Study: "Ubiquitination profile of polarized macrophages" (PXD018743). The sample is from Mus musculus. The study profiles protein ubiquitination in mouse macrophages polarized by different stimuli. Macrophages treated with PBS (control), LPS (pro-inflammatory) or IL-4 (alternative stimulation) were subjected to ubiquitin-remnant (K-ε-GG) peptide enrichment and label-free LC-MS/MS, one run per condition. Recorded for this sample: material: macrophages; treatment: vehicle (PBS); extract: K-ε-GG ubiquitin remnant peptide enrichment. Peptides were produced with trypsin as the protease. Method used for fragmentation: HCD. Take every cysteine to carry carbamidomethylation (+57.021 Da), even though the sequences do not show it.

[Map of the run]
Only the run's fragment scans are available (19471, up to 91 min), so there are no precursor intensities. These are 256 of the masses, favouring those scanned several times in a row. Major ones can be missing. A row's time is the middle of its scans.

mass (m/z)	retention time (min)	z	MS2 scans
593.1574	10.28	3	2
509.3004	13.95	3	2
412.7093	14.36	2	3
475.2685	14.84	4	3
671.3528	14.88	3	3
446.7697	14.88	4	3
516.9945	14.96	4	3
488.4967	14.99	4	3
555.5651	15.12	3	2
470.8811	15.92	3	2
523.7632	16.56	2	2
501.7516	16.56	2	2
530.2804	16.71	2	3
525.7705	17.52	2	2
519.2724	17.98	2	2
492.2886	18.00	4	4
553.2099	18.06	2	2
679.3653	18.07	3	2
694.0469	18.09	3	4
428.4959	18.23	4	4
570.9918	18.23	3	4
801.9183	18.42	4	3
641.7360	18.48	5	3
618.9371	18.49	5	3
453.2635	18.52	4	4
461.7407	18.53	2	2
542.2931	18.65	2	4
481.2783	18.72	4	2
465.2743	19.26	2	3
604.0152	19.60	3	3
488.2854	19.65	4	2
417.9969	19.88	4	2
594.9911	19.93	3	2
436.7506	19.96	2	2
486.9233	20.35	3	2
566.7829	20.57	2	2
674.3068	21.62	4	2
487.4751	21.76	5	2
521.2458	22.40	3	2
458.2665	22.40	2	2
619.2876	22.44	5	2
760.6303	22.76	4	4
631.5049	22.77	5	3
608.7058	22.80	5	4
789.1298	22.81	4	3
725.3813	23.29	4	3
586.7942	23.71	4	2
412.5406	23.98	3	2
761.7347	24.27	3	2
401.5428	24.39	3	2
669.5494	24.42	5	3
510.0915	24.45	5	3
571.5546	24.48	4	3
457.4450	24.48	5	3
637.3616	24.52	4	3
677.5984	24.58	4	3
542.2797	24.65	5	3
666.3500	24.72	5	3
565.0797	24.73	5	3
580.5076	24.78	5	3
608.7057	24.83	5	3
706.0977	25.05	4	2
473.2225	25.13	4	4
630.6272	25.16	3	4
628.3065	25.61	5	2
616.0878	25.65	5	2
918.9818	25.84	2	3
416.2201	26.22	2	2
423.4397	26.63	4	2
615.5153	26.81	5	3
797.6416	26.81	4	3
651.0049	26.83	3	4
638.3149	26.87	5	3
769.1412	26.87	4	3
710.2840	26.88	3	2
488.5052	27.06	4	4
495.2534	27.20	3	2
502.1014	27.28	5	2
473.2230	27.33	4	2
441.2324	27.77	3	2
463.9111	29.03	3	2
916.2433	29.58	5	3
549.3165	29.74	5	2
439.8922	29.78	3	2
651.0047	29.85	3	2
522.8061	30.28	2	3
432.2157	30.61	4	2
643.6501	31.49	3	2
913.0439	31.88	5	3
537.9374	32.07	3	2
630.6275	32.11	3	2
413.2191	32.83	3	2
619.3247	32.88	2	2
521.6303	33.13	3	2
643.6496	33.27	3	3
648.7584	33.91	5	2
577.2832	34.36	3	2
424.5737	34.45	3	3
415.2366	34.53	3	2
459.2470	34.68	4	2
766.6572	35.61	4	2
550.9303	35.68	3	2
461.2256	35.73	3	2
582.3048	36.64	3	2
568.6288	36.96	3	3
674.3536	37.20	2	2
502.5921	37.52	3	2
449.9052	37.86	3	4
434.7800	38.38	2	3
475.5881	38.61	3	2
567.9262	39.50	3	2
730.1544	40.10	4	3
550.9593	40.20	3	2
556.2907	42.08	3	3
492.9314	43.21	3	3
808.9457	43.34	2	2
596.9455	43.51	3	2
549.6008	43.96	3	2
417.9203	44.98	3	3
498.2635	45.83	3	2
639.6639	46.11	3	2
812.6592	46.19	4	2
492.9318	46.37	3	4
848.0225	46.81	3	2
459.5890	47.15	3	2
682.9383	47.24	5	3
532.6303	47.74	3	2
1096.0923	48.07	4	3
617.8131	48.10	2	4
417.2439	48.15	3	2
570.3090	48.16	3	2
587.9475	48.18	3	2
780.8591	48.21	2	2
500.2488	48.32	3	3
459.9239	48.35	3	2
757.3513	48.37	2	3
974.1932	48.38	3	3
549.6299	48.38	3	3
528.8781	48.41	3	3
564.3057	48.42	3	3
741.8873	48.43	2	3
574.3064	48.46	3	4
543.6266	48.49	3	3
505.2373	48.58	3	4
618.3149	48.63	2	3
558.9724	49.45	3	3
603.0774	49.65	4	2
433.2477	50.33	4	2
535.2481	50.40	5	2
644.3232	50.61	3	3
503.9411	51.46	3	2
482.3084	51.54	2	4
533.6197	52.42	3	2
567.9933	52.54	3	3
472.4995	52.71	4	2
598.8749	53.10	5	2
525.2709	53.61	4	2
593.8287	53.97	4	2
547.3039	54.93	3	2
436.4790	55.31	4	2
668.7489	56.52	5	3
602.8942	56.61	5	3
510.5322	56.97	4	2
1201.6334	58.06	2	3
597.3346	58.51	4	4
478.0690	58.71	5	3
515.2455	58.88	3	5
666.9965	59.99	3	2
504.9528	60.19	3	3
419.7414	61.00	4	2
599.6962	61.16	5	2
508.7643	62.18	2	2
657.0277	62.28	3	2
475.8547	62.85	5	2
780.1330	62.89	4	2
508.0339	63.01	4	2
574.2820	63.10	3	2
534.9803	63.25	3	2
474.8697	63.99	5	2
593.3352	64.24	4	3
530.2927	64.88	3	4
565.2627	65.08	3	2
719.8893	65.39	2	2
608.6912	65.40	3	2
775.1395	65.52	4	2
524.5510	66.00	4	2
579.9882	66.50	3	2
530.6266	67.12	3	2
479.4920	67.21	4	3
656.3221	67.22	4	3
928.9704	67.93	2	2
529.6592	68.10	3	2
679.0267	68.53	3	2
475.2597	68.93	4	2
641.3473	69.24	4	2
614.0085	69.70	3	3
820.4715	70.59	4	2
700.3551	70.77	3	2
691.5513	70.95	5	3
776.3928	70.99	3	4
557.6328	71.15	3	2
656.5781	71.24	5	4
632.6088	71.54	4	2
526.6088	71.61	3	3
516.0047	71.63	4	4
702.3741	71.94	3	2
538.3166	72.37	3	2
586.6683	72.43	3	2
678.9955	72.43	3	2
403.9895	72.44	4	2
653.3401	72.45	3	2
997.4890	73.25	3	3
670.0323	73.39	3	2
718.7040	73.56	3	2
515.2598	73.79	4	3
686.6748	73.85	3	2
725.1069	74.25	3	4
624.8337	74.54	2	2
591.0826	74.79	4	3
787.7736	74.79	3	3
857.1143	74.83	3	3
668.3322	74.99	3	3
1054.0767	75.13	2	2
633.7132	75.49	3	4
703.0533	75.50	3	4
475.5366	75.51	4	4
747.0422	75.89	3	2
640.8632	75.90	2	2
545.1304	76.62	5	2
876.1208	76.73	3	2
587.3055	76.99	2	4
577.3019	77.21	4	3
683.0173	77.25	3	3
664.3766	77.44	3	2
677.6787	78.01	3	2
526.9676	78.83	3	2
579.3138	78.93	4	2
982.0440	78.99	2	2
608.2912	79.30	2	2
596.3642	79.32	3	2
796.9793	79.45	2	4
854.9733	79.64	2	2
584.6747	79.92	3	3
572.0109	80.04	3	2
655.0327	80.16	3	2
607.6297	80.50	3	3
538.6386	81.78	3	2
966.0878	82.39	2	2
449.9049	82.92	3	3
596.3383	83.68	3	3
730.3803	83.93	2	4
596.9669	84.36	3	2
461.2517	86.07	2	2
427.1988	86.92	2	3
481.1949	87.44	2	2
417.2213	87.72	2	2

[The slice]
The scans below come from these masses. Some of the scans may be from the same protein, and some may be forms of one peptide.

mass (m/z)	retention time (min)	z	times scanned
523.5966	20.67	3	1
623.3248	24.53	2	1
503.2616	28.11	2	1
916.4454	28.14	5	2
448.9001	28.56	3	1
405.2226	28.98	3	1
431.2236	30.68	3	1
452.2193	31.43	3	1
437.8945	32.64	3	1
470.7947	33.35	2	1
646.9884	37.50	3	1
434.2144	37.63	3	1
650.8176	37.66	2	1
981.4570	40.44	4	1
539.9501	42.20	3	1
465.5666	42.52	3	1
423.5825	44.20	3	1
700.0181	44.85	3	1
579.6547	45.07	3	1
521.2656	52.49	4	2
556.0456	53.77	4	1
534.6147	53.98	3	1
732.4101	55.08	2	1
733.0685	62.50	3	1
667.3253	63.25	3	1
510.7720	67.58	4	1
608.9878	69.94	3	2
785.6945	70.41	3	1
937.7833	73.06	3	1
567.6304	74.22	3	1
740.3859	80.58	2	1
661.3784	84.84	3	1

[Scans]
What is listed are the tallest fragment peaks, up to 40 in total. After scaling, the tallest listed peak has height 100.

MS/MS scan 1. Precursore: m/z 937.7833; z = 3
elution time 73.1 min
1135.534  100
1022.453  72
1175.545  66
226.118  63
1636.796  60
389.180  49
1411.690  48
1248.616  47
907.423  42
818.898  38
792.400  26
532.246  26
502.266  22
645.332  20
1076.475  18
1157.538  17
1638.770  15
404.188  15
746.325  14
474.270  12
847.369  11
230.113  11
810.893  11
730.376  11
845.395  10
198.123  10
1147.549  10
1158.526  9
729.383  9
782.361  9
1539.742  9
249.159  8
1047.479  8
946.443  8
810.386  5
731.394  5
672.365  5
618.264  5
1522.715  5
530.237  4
Annotation: 404.188: y3+ +NDR | 532.246: y4+ +Q | 645.332: y5+ +I | 792.400: y6+ +F | 907.423: y7+ +D | 1022.453: y8+ +D | 1135.534: y9+ +L | 1248.616: y10+ +I | 1411.690: y11+ +Y | 1539.742: y12+ +Q | 1636.796: y13+ +P | 818.898: y13++ | 230.113: b3+ +GAT | 746.325: b7+ | 847.369: b8+ +T | 1076.475: b10+ +TQ | 1175.545: b11+ +V | 782.361: b14++ +PQY | 1522.715: y12-NH3+ | 810.386: y13-NH3++ | 1157.538: b11-H2O+ | 1158.526: b11-NH3+ | 1147.549: a11+ | 198.123: internal-PQ-CO | 226.118: internal-PQ | 389.180: internal-PQY | 502.266: internal-PQYI | 730.376: internal-PQYILD
Peptide: GATGCGK(gg)TTQVPQYILDDFIQNDR
Reliability: 0.99
Source protein: ATP-dependent RNA helicase A (Dhx9, O70133)

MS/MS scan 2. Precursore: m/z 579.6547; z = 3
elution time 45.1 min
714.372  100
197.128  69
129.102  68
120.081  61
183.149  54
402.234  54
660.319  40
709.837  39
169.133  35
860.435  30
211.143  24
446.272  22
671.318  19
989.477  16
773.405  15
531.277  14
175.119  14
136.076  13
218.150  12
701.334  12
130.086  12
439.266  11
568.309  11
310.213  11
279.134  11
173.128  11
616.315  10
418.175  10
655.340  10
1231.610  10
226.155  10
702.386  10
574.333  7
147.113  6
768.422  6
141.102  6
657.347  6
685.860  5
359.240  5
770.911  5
Annotation: 147.113: y1+ +K | 218.150: y2+ +A | 402.234: y4+ +PS | 531.277: y5+ +E | 660.319: y6+ +E | 773.405: y7+ +I | 860.435: y8+ +S | 989.477: y9+ +E | 1231.610: y10+ +K(gg) | 616.315: y10++ | 714.372: y12++ +PV | 770.911: y13++ +I | 197.128: b2+ +VP | 310.213: b3+ +I | 129.102: y1-H2O+ | 130.086: y1-NH3+ | 169.133: a2+ | 183.149: internal-PI-CO | 211.143: internal-PI | 439.266: internal-PVK(gg) | 568.309: internal-PVK(gg)E | 655.340: internal-PVK(gg)ES | 768.422: internal-PVK(gg)ESI
Peptide: VPIPVK(gg)ESIEEPSAK
Reliability: 0.99
Source protein: U5 small nuclear ribonucleoprotein 200 kDa helicase (Snrnp200, Q6P4T2)

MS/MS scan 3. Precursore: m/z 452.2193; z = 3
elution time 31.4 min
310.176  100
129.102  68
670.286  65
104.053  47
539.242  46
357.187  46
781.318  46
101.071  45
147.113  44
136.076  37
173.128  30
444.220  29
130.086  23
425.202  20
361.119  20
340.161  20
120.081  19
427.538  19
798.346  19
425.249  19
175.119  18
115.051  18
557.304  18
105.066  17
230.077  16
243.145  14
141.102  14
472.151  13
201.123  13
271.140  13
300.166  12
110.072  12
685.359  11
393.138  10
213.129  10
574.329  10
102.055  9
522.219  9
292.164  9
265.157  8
Annotation: 147.113: y1+ +K | 310.176: y2+ +Y | 425.202: y3+ +D | 539.242: y4+ +N | 670.286: y5+ +M | 798.346: y6+ +Q | 357.187: b2+ +NK(gg) | 444.220: b3+ +S | 557.304: b4+ +L | 685.359: b5+ +Q | 129.102: y1-H2O+ | 130.086: y1-NH3+ | 292.164: y2-H2O+ | 522.219: y4-NH3+ | 781.318: y6-NH3+ | 340.161: b2-NH3+ | 173.128: internal-SL-CO | 201.123: internal-SL | 230.077: internal-ND | 361.119: internal-MND | 393.138: internal-NDY | 101.071: Q immonium | 104.053: M immonium | 136.076: Y immonium
Peptide: NK(gg)SLQMNDYK
Reliability: 0.99
Source protein: Mediator of RNA polymerase II transcription subunit 23 (Med23, Q80YQ2)

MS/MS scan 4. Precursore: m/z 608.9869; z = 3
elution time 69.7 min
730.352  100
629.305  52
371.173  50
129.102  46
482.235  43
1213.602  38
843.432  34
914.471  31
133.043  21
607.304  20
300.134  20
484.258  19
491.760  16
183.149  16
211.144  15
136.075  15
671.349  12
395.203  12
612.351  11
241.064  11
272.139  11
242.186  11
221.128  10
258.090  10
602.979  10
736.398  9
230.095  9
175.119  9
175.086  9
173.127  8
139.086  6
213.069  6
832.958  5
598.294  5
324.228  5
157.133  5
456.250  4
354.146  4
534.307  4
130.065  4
Annotation: no ion series assigned
Peptide: unidentified

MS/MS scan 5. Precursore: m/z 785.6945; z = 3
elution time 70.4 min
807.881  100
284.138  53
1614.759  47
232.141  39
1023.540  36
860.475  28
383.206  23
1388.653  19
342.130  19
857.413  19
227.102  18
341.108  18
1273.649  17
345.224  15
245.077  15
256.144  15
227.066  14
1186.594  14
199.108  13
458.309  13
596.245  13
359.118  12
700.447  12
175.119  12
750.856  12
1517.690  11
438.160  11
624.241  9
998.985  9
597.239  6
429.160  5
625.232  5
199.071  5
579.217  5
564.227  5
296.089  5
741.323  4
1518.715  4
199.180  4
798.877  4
Annotation: 175.119: y1+ +R | 232.141: y2+ +G | 345.224: y3+ +I | 458.309: y4+ +L | 700.447: y5+ +K(gg) | 860.475: y6+ +C | 1023.540: y7+ +Y | 1186.594: y8+ +Y | 1273.649: y9+ +S | 1388.653: y10+ +D | 1517.690: y11+ +E | 1614.759: y12+ +P | 807.881: y12++ | 857.413: y13++ +V | 998.985: y15++ +PW | 245.077: b2+ +ED | 359.118: b3+ +N | 741.323: b6+ +PWV | 798.877: y12-H2O++ | 227.066: b2-H2O+ | 341.108: b3-H2O+ | 438.160: b4-H2O+ | 624.241: b5-H2O+ | 625.232: b5-NH3+ | 199.108: internal-PE-CO | 227.102: internal-PE | 256.144: internal-PW-CO | 284.138: internal-PW | 342.130: internal-PED | 383.206: internal-PWV | 429.160: internal-PEDS
Peptide: EDNPWVPEDSYYCK(gg)LIGR
Reliability: 0.99
Source protein: Mediator of RNA polymerase II transcription subunit 23 (Med23, Q80YQ2)

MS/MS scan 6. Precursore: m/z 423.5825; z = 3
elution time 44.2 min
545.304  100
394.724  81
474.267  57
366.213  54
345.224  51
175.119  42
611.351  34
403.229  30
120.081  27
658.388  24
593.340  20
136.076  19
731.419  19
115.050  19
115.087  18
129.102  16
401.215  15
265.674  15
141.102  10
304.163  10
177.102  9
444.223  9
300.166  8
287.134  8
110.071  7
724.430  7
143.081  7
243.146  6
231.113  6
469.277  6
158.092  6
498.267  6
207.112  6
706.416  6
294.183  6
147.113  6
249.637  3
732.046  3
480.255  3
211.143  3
Annotation: 175.119: y1+ +R | 304.163: y2+ +E | 403.229: y3+ +V | 474.267: y4+ +A | 545.304: y5+ +A | 658.388: y6+ +I | 300.166: b2+ +GK(gg) | 401.215: b3+ +T | 498.267: b4+ +P | 249.637: b4++ | 611.351: b5+ +L | 724.430: b6+ +I | 158.092: y1-NH3+ | 287.134: y2-NH3+ | 480.255: b4-H2O+ | 593.340: b5-H2O+ | 115.087: internal-AA-CO | 143.081: internal-AA | 211.143: internal-PL
Peptide: GK(gg)TPLIAAVER
Reliability: 0.99
Source protein: 2-5A-dependent ribonuclease (Rnasel, Q05921)

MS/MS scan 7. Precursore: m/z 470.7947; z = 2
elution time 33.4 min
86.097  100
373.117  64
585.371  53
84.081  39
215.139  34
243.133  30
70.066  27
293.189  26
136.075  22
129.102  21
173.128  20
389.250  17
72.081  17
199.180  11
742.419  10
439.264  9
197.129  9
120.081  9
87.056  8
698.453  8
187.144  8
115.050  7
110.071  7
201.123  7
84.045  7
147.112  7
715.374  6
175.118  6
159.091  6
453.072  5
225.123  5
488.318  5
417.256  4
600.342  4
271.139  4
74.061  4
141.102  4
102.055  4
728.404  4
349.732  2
Annotation: 147.112: y1+ +K | 389.250: y2+ +K(gg) | 488.318: y3+ +V | 585.371: y4+ +P | 293.189: y4++ | 698.453: y5+ +L | 349.732: y5++ | 243.133: b2+ +EL | 129.102: y1-H2O+ | 225.123: b2-H2O+ | 102.055: a1+ | 215.139: a2+ | 197.129: internal-PV | 439.264: internal-PVK(gg) | 70.066: P immonium | 72.081: V immonium | 84.045: E-H2O immonium | 84.081: K-NH3 immonium | 86.097: L/I immonium
Peptide: ELLPVK(gg)K
Reliability: 0.99
Source protein: ATP-dependent RNA helicase A (Dhx9, O70133)

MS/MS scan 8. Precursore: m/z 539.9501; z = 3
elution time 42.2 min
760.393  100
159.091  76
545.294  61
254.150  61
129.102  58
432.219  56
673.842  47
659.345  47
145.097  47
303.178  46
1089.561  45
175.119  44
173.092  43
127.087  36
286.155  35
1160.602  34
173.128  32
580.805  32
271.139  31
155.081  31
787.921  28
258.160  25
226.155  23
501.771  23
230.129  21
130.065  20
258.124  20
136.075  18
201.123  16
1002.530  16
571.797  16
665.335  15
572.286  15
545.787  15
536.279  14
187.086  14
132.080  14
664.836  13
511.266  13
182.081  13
Annotation: 175.119: y1+ +R | 303.178: y2+ +Q | 432.219: y3+ +E | 659.345: y5+ +NL | 760.393: y6+ +T | 1002.530: y7+ +K(gg) | 501.771: y7++ | 1089.561: y8+ +S | 1160.602: y9+ +A | 580.805: y9++ | 673.842: y10++ +W | 173.092: b2+ +AT | 536.279: y8-H2O++ | 571.797: y9-H2O++ | 572.286: y9-NH3++ | 664.836: y10-H2O++ | 665.335: y10-NH3++ | 155.081: b2-H2O+ | 254.150: b3-H2O+ | 511.266: b5-H2O+ | 145.097: a2+ | 173.128: internal-TV-CO | 201.123: internal-TV | 230.129: internal-WA-CO | 258.124: internal-WA | 258.160: internal-VW-CO | 286.155: internal-VW | 159.091: W immonium
Peptide: ATVWASK(gg)TNLEQR
Reliability: 0.99
Source protein: ATP-dependent RNA helicase A (Dhx9, O70133)

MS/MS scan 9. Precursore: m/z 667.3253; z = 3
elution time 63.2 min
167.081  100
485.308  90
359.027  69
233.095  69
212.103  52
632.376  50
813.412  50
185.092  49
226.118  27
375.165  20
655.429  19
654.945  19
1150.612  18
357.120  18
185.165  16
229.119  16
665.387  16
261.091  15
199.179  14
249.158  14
Annotation: 485.308: y4+ | 632.376: y5+ +F | 1150.612: y8+ +EFK(gg) | 813.412: y12++ | 261.091: b2+ +EM | 357.120: b3-H2O+ | 233.095: a2+ | 212.103: internal-NP | 226.118: internal-PQ | 375.165: internal-PNY
Peptide: EMNPNYTEFK(gg)FPQIK
Reliability: 0.90
Source protein: Glycogen synthase kinase-3 alpha (Gsk3a, Q2NL51) (or a close relative)

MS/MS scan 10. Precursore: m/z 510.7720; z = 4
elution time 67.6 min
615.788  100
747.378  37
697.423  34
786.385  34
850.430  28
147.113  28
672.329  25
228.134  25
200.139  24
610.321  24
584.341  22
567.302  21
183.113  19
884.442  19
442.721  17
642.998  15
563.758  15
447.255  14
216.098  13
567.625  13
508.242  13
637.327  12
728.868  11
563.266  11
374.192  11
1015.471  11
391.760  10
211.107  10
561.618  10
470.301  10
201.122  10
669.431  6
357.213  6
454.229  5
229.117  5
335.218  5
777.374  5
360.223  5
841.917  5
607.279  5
Annotation: 147.113: y1+ +K | 360.223: y4+ +GGV | 447.255: y5+ +S | 610.321: y6+ +Y | 747.378: y7+ +H | 374.192: y7++ | 884.442: y8+ +H | 442.721: y8++ | 1015.471: y9+ +M | 508.242: y9++ | 615.788: y11++ +SQ | 672.329: y12++ +L | 728.868: y13++ +L | 786.385: y14++ +D | 850.430: y15++ +K | 642.998: y17+++ +NI | 228.134: b2+ +LN | 584.341: b5+ +IKD | 697.423: b6+ +L | 563.266: y10-H2O++ | 563.758: y10-NH3++ | 607.279: y11-NH3++ | 777.374: y14-H2O++ | 841.917: y15-NH3++ | 211.107: b2-NH3+ | 200.139: a2+ | 669.431: a6+ | 183.113: internal-LS-H2O | 201.122: internal-LS | 216.098: internal-SQ | 229.117: internal-DL | 357.213: internal-IKD
Peptide: LNIKDLLSQMHHYSGGVK
Reliability: 0.99
Source protein: Testis-expressed protein 10 (Tex10, Q3URQ0)

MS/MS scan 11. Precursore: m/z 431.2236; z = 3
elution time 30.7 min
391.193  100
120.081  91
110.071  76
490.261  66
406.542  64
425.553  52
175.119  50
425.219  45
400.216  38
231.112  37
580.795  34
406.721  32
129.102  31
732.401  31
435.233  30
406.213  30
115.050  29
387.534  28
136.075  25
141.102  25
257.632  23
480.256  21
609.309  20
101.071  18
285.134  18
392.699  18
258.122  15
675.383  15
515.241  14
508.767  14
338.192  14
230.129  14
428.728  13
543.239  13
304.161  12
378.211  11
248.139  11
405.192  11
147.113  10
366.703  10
Annotation: 175.119: y1+ +R | 304.161: y2+ +E | 391.193: y3+ +S | 490.261: y4+ +V | 732.401: y5+ +K(gg) | 366.703: y5++ | 435.233: y6++ +H | 508.767: y7++ +F | 258.122: b2-H2O+ | 405.192: b3-H2O+ | 543.239: b4-NH3+ | 392.699: b5-H2O++ | 101.071: a1+ | 248.139: a2+ | 425.219: prec-H2O+++ | 285.134: internal-FH | 110.071: H immonium | 120.081: F immonium | 425.553: prec-H2O+++ 13C
Peptide: QFFHK(gg)VSER
Reliability: 0.99
Source protein: Mitofusin-2 (Mfn2, Q80U63)

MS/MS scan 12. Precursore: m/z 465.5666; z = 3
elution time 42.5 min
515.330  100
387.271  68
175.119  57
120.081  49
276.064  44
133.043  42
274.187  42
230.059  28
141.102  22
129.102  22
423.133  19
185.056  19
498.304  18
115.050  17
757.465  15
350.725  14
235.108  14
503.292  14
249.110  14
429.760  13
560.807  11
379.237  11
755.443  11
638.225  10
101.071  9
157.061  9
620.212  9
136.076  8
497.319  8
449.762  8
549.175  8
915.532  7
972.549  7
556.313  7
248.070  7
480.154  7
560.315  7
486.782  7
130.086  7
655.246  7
Annotation: 175.119: y1+ +R | 274.187: y2+ +V | 387.271: y3+ +L | 515.330: y4+ +Q | 757.465: y5+ +K(gg) | 379.237: y5++ | 915.532: y7+ +SA | 972.549: y8+ +G | 486.782: y8++ | 560.315: y9++ +F | 276.064: b2+ +CD | 423.133: b3+ +F | 480.154: b4+ +G | 638.225: b6+ +SA | 497.319: y4-H2O+ | 498.304: y4-NH3+ | 449.762: y7-NH3++ | 549.175: b5-H2O+ | 620.212: b6-H2O+ | 133.043: a1+ | 248.070: a2+ | 101.071: Q immonium | 120.081: F immonium
Peptide: CDFGSAK(gg)QLVR
Reliability: 0.99
Source protein: Glycogen synthase kinase-3 alpha (Gsk3a, Q2NL51) (or a close relative)

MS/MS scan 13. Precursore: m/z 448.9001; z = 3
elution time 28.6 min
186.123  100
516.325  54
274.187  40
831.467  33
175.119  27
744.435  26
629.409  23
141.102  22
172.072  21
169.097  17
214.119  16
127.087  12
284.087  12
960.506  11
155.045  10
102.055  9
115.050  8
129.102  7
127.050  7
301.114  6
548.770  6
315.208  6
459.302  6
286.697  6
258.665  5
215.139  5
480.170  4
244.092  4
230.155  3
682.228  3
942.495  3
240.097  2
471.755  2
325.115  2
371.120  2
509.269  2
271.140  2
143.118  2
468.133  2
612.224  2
Annotation: 175.119: y1+ +R | 274.187: y2+ +V | 516.325: y3+ +K(gg) | 258.665: y3++ | 629.409: y4+ +I | 315.208: y4++ | 744.435: y5+ +D | 831.467: y6+ +S | 960.506: y7+ +E | 214.119: b2+ +NV | 271.140: b3+ +G | 942.495: y7-H2O+ | 471.755: y7-H2O++ | 186.123: a2+ | 172.072: internal-GN | 244.092: internal-NE | 301.114: internal-GNE | 102.055: E immonium
Peptide: NVGNESDIK(gg)VR
Reliability: 0.99
Source protein: 2-5A-dependent ribonuclease (Rnasel, Q05921)

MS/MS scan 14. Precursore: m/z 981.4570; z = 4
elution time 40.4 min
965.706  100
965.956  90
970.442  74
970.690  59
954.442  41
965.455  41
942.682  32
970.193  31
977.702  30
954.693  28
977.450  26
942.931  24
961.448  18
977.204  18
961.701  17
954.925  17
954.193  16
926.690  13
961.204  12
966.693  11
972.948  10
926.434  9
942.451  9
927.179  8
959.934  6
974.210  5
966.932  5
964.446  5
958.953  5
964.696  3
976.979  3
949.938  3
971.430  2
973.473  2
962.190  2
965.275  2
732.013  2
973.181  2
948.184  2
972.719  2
Annotation: no ion series assigned
Peptide: not identified

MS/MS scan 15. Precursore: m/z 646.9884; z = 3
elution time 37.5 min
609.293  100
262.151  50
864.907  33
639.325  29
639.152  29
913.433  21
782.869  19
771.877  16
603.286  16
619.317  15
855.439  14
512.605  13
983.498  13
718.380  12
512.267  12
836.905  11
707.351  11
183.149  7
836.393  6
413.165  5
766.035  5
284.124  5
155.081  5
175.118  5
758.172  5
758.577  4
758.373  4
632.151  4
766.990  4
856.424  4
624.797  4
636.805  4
Annotation: 175.118: y1+ +R | 262.151: y2+ +S | 619.317: y4+ +K(gg)D | 718.380: y5+ +V | 855.439: y6+ +H | 983.498: y7+ +Q | 707.351: y11++ | 771.877: y12++ +E | 836.393: y13++ +E | 864.907: y14++ +G | 913.433: y15++ +P | 609.293: y15+++ | 183.149: a2+ | 155.081: internal-PG | 284.124: internal-PGE | 413.165: internal-PGEE
Peptide: IPGEETDTIQHVK(gg)DSR
Reliability: 0.99
Source protein: Carnitine O-palmitoyltransferase 1, liver isoform (Cpt1a, P97742)

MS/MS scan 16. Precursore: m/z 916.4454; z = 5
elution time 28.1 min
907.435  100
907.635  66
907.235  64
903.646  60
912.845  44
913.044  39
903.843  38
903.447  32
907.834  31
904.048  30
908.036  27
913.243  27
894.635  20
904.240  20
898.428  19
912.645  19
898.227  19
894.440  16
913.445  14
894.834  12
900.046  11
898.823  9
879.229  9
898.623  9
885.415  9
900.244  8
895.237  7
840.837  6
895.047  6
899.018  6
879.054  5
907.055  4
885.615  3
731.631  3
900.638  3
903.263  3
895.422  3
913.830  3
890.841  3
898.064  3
Annotation: no ion series assigned
Peptide: not identified

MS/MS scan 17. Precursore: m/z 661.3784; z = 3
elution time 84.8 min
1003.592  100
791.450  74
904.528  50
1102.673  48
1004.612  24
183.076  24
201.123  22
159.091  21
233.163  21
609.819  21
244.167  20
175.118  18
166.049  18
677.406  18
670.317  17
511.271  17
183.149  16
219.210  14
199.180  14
Annotation: 175.118: y1+ +R | 677.406: y4+ +LFK(gg) | 791.450: y5+ +N | 904.528: y6+ +L | 1003.592: y7+ +V | 1102.673: y8+ +V | 670.317: b6+ | 183.076: b2-NH3+
Peptide: AQENLNPLVVLNLFK(gg)R
Reliability: 0.90
Source protein: DNA-directed RNA polymerase subunit (Polr3a, B2RXC6)

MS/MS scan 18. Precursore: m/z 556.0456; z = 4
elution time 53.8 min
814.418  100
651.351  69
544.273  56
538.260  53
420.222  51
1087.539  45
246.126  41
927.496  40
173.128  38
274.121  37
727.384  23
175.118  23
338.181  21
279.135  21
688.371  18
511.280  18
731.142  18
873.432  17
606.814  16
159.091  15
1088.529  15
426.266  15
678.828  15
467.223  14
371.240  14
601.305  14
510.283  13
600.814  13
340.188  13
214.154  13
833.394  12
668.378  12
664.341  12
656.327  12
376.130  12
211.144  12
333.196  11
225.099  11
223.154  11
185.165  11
Annotation: 333.196: y2+ +WK | 420.222: y3+ +S | 727.384: y6+ +GLH | 814.418: y7+ +S | 927.496: y8+ +L | 1087.539: y9+ +C | 544.273: y9++ | 600.814: y10++ +I | 338.181: b3+ +LSH | 467.223: b4+ +E | 538.260: b5+ +A | 651.351: b6+ +L | 511.280: b8++ +K(gg)Q | 601.305: b15+++ | 656.327: y11-NH3++ | 173.128: a2+ | 225.099: internal-SH | 246.126: internal-IC-CO | 274.121: internal-IC | 159.091: W immonium
Peptide: LSHEALK(gg)QICLSGLHSWK
Reliability: 0.99
Source protein: Carnitine O-palmitoyltransferase 1, liver isoform (Cpt1a, P97742)

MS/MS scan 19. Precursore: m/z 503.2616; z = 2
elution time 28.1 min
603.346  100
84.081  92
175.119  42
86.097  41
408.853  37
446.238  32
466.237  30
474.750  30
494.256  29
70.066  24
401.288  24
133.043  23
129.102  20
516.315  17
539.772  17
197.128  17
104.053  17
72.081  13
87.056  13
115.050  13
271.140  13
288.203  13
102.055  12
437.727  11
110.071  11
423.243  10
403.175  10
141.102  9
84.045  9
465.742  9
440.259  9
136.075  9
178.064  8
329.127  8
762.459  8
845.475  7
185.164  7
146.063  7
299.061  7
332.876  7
Annotation: 175.119: y1+ +R | 288.203: y2+ +L | 401.288: y3+ +L | 516.315: y4+ +D | 603.346: y5+ +S | 845.475: y6+ +K(gg) | 423.243: y6++ | 403.175: b2+ +CK(gg) | 133.043: a1+ | 494.256: prec-H2O++ | 86.097: L/I immonium
Peptide: CK(gg)SDLLR
Reliability: 0.99
Source protein: 2-5A-dependent ribonuclease (Rnasel, Q05921)

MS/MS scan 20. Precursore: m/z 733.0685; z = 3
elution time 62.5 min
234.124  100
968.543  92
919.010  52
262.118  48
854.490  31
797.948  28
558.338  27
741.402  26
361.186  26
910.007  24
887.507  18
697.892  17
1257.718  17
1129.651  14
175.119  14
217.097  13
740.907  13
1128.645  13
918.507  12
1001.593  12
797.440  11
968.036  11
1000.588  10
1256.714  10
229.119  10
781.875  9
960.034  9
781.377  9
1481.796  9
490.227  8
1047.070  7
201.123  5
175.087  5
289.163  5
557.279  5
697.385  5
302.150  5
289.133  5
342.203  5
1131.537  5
Annotation: 175.119: y1+ +R | 289.163: y2+ +N | 558.338: y5+ +GLV | 887.507: y7+ +SK(gg) | 1000.588: y8+ +L | 1128.645: y9+ +Q | 1256.714: y10+ +Q | 697.385: y11++ +H | 740.907: y12++ +S | 797.440: y13++ +I | 918.507: y15++ +EL | 968.036: y16++ +V | 262.118: b2+ +NF | 361.186: b3+ +V | 490.227: b4+ +E | 234.124: a2+ | 201.123: internal-IS | 229.119: internal-VE | 342.203: internal-VEL | 697.892: y11++ 13C | 741.402: y12++ 13C | 797.948: y13++ 13C | 919.010: y15++ 13C | 968.543: y16++ 13C | 1001.593: y8+ 13C | 1129.651: y9+ 13C | 1257.718: y10+ 13C
Peptide: NFVELISHQQLSK(gg)GLVNR isolated at M+1
Reliability: 0.99
Source protein: Testis-expressed protein 10 (Tex10, Q3URQ0)

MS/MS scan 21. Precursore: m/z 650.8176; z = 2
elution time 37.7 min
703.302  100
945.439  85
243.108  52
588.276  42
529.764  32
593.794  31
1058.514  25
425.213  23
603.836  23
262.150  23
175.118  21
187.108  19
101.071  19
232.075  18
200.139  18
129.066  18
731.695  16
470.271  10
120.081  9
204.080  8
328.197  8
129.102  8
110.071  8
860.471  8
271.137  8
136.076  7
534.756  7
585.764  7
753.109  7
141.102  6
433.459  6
Annotation: 175.118: y1+ +R | 262.150: y2+ +S | 425.213: y3+ +Y | 588.276: y4+ +Y | 703.302: y5+ +D | 945.439: y6+ +K(gg) | 1058.514: y7+ +L | 529.764: y7++ | 129.066: b2+ +GA | 243.108: b3+ +N | 101.071: a2+ | 470.271: internal-NLK(gg) | 136.076: Y immonium
Peptide: GANLK(gg)DYYSR
Reliability: 0.99
Source protein: ATP-dependent RNA helicase A (Dhx9, O70133)

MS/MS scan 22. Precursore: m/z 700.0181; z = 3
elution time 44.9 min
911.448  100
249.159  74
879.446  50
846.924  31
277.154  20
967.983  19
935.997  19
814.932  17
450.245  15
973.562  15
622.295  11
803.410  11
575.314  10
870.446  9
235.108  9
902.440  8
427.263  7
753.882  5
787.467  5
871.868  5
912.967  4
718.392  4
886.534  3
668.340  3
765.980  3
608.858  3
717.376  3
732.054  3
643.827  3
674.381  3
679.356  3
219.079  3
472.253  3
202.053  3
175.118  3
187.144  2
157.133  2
Annotation: 175.118: y1+ +R | 450.245: y3+ +FQ | 622.295: y5+ +GD | 753.882: y11++ | 803.410: y12++ +V | 846.924: y13++ +S | 911.448: y14++ +E | 967.983: y15++ +L | 277.154: b2+ +YL | 814.932: y13-CH4SO++ | 879.446: y14-CH4SO++ | 902.440: y14-H2O++ | 935.997: y15-CH4SO++ | 249.159: a2+ | 472.253: internal-ESVR
Peptide: YLESVRPLM(ox)K(gg)EGDFQR
Reliability: 0.99
Source protein: Carnitine O-palmitoyltransferase 1, liver isoform (Cpt1a, P97742)

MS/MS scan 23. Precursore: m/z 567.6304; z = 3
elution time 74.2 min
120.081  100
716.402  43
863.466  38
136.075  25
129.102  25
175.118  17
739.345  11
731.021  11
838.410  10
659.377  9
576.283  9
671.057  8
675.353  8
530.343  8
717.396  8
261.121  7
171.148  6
Annotation: 175.118: y1+ +R | 530.343: y3+ +K(gg)I | 659.377: y4+ +E | 716.402: y5+ +G | 863.466: y6+ +F | 261.121: b2+ +YP | 739.345: b6+ | 838.410: b7+ +V | 576.283: internal-PSPFF | 120.081: F immonium | 136.075: Y immonium
Peptide: YPSPFFVFGEK(gg)IR
Reliability: 0.99
Source protein: ATP-dependent RNA helicase A (Dhx9, O70133)

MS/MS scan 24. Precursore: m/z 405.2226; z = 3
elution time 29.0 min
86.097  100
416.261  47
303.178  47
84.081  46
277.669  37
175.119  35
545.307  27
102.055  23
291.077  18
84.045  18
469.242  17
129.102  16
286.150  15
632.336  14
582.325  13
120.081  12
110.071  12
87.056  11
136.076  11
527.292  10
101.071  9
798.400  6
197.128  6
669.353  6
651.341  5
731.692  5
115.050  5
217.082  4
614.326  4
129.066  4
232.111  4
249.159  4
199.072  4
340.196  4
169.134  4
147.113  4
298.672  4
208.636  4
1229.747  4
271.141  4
Annotation: no ion series assigned
Peptide: no reliable match

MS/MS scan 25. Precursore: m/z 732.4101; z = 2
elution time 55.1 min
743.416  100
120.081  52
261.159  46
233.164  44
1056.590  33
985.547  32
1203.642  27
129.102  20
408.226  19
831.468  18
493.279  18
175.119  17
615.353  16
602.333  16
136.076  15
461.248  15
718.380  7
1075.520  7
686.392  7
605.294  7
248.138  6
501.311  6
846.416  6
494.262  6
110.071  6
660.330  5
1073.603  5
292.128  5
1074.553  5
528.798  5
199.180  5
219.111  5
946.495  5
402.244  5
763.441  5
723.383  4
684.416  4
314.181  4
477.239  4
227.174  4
Annotation: 175.119: y1+ +R | 402.244: y3+ +NL | 501.311: y4+ +V | 615.353: y5+ +N | 686.392: y6+ +A | 743.416: y7+ +G | 985.547: y8+ +K(gg) | 493.279: y8++ | 1056.590: y9+ +A | 528.798: y9++ | 1203.642: y10+ +F | 602.333: y10++ | 261.159: b2+ +FL | 408.226: b3+ +F | 461.248: b4-H2O+ | 233.164: a2+ | 219.111: internal-FA | 314.181: internal-AK(gg) | 120.081: F immonium
Peptide: FLFAK(gg)GANVNLR
Reliability: 0.99
Source protein: 2-5A-dependent ribonuclease (Rnasel, Q05921)

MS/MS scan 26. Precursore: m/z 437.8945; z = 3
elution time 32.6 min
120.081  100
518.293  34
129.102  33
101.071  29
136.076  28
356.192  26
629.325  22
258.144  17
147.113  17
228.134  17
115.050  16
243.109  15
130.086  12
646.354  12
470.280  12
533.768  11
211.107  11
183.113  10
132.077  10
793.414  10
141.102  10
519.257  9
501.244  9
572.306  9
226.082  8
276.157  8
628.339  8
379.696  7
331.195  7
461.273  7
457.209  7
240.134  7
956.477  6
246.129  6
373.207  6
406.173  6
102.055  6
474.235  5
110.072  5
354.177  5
Annotation: 147.113: y1+ +K | 276.157: y2+ +E | 518.293: y3+ +K(gg) | 646.354: y4+ +Q | 793.414: y5+ +F | 956.477: y6+ +Y | 228.134: b2+ +LN | 356.192: b3+ +Q | 519.257: b4+ +Y | 129.102: y1-H2O+ | 130.086: y1-NH3+ | 258.144: y2-H2O+ | 628.339: y4-H2O+ | 629.325: y4-NH3+ | 533.768: y7-H2O++ | 211.107: b2-NH3+ | 501.244: b4-H2O+ | 243.109: internal-NQ | 406.173: internal-NQY | 101.071: Q immonium | 102.055: E immonium | 120.081: F immonium | 136.076: Y immonium
Peptide: LNQYFQK(gg)EK
Reliability: 0.99
Source protein: ATP-dependent RNA helicase A (Dhx9, O70133)

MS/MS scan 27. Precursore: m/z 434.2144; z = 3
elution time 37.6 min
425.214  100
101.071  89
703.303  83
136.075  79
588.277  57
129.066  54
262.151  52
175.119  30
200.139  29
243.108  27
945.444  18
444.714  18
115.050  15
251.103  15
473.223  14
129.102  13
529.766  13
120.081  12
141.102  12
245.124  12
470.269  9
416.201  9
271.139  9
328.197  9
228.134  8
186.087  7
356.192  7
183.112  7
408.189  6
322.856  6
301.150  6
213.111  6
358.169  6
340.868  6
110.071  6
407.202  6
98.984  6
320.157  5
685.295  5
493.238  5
The same neutral mass as scan 21, in a different charge state and at about the same time. Recurring here: scan 21's b3+, y1+, y2+, y3+, y4+, y5+, y6+ and y7++.
Annotation: 175.119: y1+ +R | 262.151: y2+ +S | 425.214: y3+ +Y | 213.111: y3++ | 588.277: y4+ +Y | 703.303: y5+ +D | 945.444: y6+ +K(gg) | 473.223: y6++ | 529.766: y7++ +L | 129.066: b2+ +GA | 243.108: b3+ +N | 356.192: b4+ +L | 245.124: y2-NH3+ | 407.202: y3-H2O+ | 408.189: y3-NH3+ | 685.295: y5-H2O+ | 101.071: a2+ | 328.197: a4+ | 186.087: internal-AN | 200.139: internal-NL-CO | 228.134: internal-NL | 251.103: internal-YS | 358.169: internal-K(gg)D | 470.269: internal-NLK(gg) | 136.075: Y immonium
Peptide: GANLK(gg)DYYSR
Reliability: 0.99
Source protein: ATP-dependent RNA helicase A (Dhx9, O70133)

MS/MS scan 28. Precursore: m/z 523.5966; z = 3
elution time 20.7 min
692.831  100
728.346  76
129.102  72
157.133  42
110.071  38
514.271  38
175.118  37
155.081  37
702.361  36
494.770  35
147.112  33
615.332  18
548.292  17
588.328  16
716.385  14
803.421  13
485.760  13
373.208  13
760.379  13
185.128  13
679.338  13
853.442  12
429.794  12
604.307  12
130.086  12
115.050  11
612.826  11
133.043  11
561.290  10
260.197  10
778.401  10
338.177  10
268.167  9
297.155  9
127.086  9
Annotation: 175.118: y1+ +R | 338.177: y2+ +Y | 588.328: y4+ +HL | 716.385: y5+ +Q | 853.442: y6+ +H | 548.292: y7++ +K(gg) | 612.826: y8++ +E | 692.831: y9++ +C | 728.346: y10++ +A | 185.128: b2+ +IA | 604.307: y8-NH3++ | 157.133: a2+ | 110.071: H immonium | 133.043: C(cam) immonium
Peptide: IACEK(gg)HQHLYR
Reliability: 0.99
Source protein: Carnitine O-palmitoyltransferase 1, liver isoform (Cpt1a, P97742)

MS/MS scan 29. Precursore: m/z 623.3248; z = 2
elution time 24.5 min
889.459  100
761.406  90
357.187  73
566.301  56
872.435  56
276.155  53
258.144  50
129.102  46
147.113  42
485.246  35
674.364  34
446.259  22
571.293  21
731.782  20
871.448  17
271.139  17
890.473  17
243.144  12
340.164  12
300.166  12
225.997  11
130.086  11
Annotation: 147.113: y1+ +K | 276.155: y2+ +E | 446.259: y4+ +AV | 674.364: y6+ +LD | 761.406: y7+ +S | 889.459: y8+ +Q | 566.301: y9++ +K(gg) | 357.187: b2+ +NK(gg) | 485.246: b3+ +Q | 129.102: y1-H2O+ | 130.086: y1-NH3+ | 258.144: y2-H2O+ | 871.448: y8-H2O+ | 872.435: y8-NH3+ | 340.164: b2-NH3+
Peptide: NK(gg)QSLDAVEK
Reliability: 0.99
Source protein: Carnitine O-palmitoyltransferase 1, liver isoform (Cpt1a, P97742)

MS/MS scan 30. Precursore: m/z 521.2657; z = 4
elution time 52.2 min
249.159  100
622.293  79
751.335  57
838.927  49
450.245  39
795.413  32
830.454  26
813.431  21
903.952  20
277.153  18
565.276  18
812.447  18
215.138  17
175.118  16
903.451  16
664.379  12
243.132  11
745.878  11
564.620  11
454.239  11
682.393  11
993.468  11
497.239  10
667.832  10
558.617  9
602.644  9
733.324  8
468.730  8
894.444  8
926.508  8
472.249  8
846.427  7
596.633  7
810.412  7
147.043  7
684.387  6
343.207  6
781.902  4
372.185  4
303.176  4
Relative to scan 22, this peptide measures about 16.00 Da lighter. Recurring here: that scan's b2+, y1+, y3+ and y5+. Moved by the same mass, divided by the ion's charge: that scan's y11++ to 745.878, y12++ to 795.413, y13++ to 838.927, y14++ to 903.451.
Annotation: 175.118: y1+ +R | 303.176: y2+ +Q | 450.245: y3+ +F | 565.276: y4+ +D | 622.293: y5+ +G | 751.335: y6+ +E | 993.468: y7+ +K(gg) | 497.239: y7++ | 667.832: y10++ +PLM | 745.878: y11++ +R | 795.413: y12++ +V | 838.927: y13++ +S | 903.451: y14++ +E | 277.153: b2+ +YL | 733.324: y6-H2O+ | 894.444: y14-H2O++ | 249.159: a2+ | 215.138: internal-LE-CO | 243.132: internal-LE | 343.207: internal-SVR | 372.185: internal-K(gg)E | 472.249: internal-ESVR | 903.952: y14++ 13C
Peptide: YLESVRPLMK(gg)EGDFQR
Reliability: 0.99
Source protein: Carnitine O-palmitoyltransferase 1, liver isoform (Cpt1a, P97742)

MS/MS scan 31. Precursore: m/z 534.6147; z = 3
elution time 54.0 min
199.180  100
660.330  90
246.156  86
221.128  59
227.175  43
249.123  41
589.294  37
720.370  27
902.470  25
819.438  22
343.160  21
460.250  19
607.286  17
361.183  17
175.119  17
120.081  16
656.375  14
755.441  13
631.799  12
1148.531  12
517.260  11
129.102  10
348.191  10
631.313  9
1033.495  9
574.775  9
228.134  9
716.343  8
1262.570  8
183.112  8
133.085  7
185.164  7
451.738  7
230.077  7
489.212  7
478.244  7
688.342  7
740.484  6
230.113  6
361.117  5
Annotation: 175.119: y1+ +R | 246.156: y2+ +A | 361.183: y3+ +D | 460.250: y4+ +V | 589.294: y5+ +E | 660.330: y6+ +A | 902.470: y7+ +K(gg) | 451.738: y7++ | 1033.495: y8+ +M | 517.260: y8++ | 1148.531: y9+ +D | 574.775: y9++ | 1262.570: y10+ +N | 631.799: y10++ | 688.342: y11++ +L | 227.175: b2+ +IL | 199.180: a2+ | 228.134: internal-LN | 230.077: internal-ND | 343.160: internal-LND | 361.117: internal-NDM | 489.212: internal-DMK(gg)
Peptide: ILLNDMK(gg)AEVDAR
Reliability: 0.99
Source protein: 2-5A-dependent ribonuclease (Rnasel, Q05921)

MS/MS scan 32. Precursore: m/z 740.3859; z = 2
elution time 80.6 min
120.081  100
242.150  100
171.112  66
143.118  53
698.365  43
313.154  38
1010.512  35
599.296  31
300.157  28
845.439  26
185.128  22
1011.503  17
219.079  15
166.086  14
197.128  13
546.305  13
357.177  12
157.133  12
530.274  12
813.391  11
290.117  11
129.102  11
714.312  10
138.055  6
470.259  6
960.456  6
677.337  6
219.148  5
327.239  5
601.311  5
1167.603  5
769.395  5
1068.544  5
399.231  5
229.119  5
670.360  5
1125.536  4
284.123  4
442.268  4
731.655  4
Annotation: no ion series assigned
Peptide: unassigned

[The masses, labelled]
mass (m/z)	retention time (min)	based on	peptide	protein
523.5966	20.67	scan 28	IACEK(gg)HQHLYR	Cpt1a
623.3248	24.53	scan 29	NK(gg)QSLDAVEK	Cpt1a
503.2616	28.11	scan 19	CK(gg)SDLLR	Rnasel
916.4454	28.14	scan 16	unlabelled	-
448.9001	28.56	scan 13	NVGNESDIK(gg)VR	Rnasel
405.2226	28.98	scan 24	unlabelled	-
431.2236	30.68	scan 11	QFFHK(gg)VSER	Mfn2
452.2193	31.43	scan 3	NK(gg)SLQMNDYK	Med23
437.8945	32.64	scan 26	LNQYFQK(gg)EK	Dhx9
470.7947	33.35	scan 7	ELLPVK(gg)K	Dhx9
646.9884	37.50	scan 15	IPGEETDTIQHVK(gg)DSR	Cpt1a
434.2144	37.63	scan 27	GANLK(gg)DYYSR	Dhx9
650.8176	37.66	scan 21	GANLK(gg)DYYSR	Dhx9
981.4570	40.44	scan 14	unlabelled	-
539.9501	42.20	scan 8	ATVWASK(gg)TNLEQR	Dhx9
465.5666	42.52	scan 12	CDFGSAK(gg)QLVR	Gsk3a (or a close relative)
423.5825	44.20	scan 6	GK(gg)TPLIAAVER	Rnasel
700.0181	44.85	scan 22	YLESVRPLM(ox)K(gg)EGDFQR	Cpt1a
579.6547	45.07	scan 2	VPIPVK(gg)ESIEEPSAK	Snrnp200
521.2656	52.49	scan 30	YLESVRPLMK(gg)EGDFQR	Cpt1a
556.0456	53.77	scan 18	LSHEALK(gg)QICLSGLHSWK	Cpt1a
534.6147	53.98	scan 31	ILLNDMK(gg)AEVDAR	Rnasel
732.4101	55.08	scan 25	FLFAK(gg)GANVNLR	Rnasel
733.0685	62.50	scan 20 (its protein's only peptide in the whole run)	NFVELISHQQLSK(gg)GLVNR isolated at M+1	Tex10 (rests on one peptide)
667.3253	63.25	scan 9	EMNPNYTEFK(gg)FPQIK	Gsk3a (or a close relative)
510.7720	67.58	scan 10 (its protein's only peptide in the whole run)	LNIKDLLSQMHHYSGGVK	Tex10 (rests on one peptide)
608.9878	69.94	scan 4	unlabelled	-
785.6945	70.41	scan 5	EDNPWVPEDSYYCK(gg)LIGR	Med23
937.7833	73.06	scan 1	GATGCGK(gg)TTQVPQYILDDFIQNDR	Dhx9
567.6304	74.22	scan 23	YPSPFFVFGEK(gg)IR	Dhx9
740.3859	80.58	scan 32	unlabelled	-
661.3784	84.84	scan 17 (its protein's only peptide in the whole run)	AQENLNPLVVLNLFK(gg)R	Polr3a (rests on one peptide)

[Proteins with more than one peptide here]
- Scans 1, 7, 8, 21, 23, 26 and 27: 6 peptides of ATP-dependent RNA helicase A (Dhx9, O70133). These scans cover residues 144-153, 187-195, 388-394, 413-436, 751-763 and 1040-1052 of its 1380 residues.
- Scans 3 and 5: 2 peptides of Mediator of RNA polymerase II transcription subunit 23 (Med23, Q80YQ2). These scans cover residues 464-473 and 1057-1074 of its 1367 residues.
- Scans 6, 13, 19, 25 and 31: 5 peptides of 2-5A-dependent ribonuclease (Rnasel, Q05921). These scans cover residues 143-154, 186-198, 239-249, 596-606 and 608-614 of its 735 residues.
- Scans 9 and 12: 2 peptides of Glycogen synthase kinase-3 alpha (Gsk3a, Q2NL51). These scans cover residues 262-272 and 346-360 of its 490 residues. Each could also come from a close relative.
- Scans 10 and 20: 2 peptides of Testis-expressed protein 10 (Tex10, Q3URQ0). These scans cover residues 57-74 and 185-202 of its 928 residues.
- Scans 15, 18, 22, 28, 29 and 30: 5 peptides of Carnitine O-palmitoyltransferase 1, liver isoform (Cpt1a, P97742). These scans cover residues 23-40, 186-201, 317-332, 404-413 and 635-645 of its 773 residues.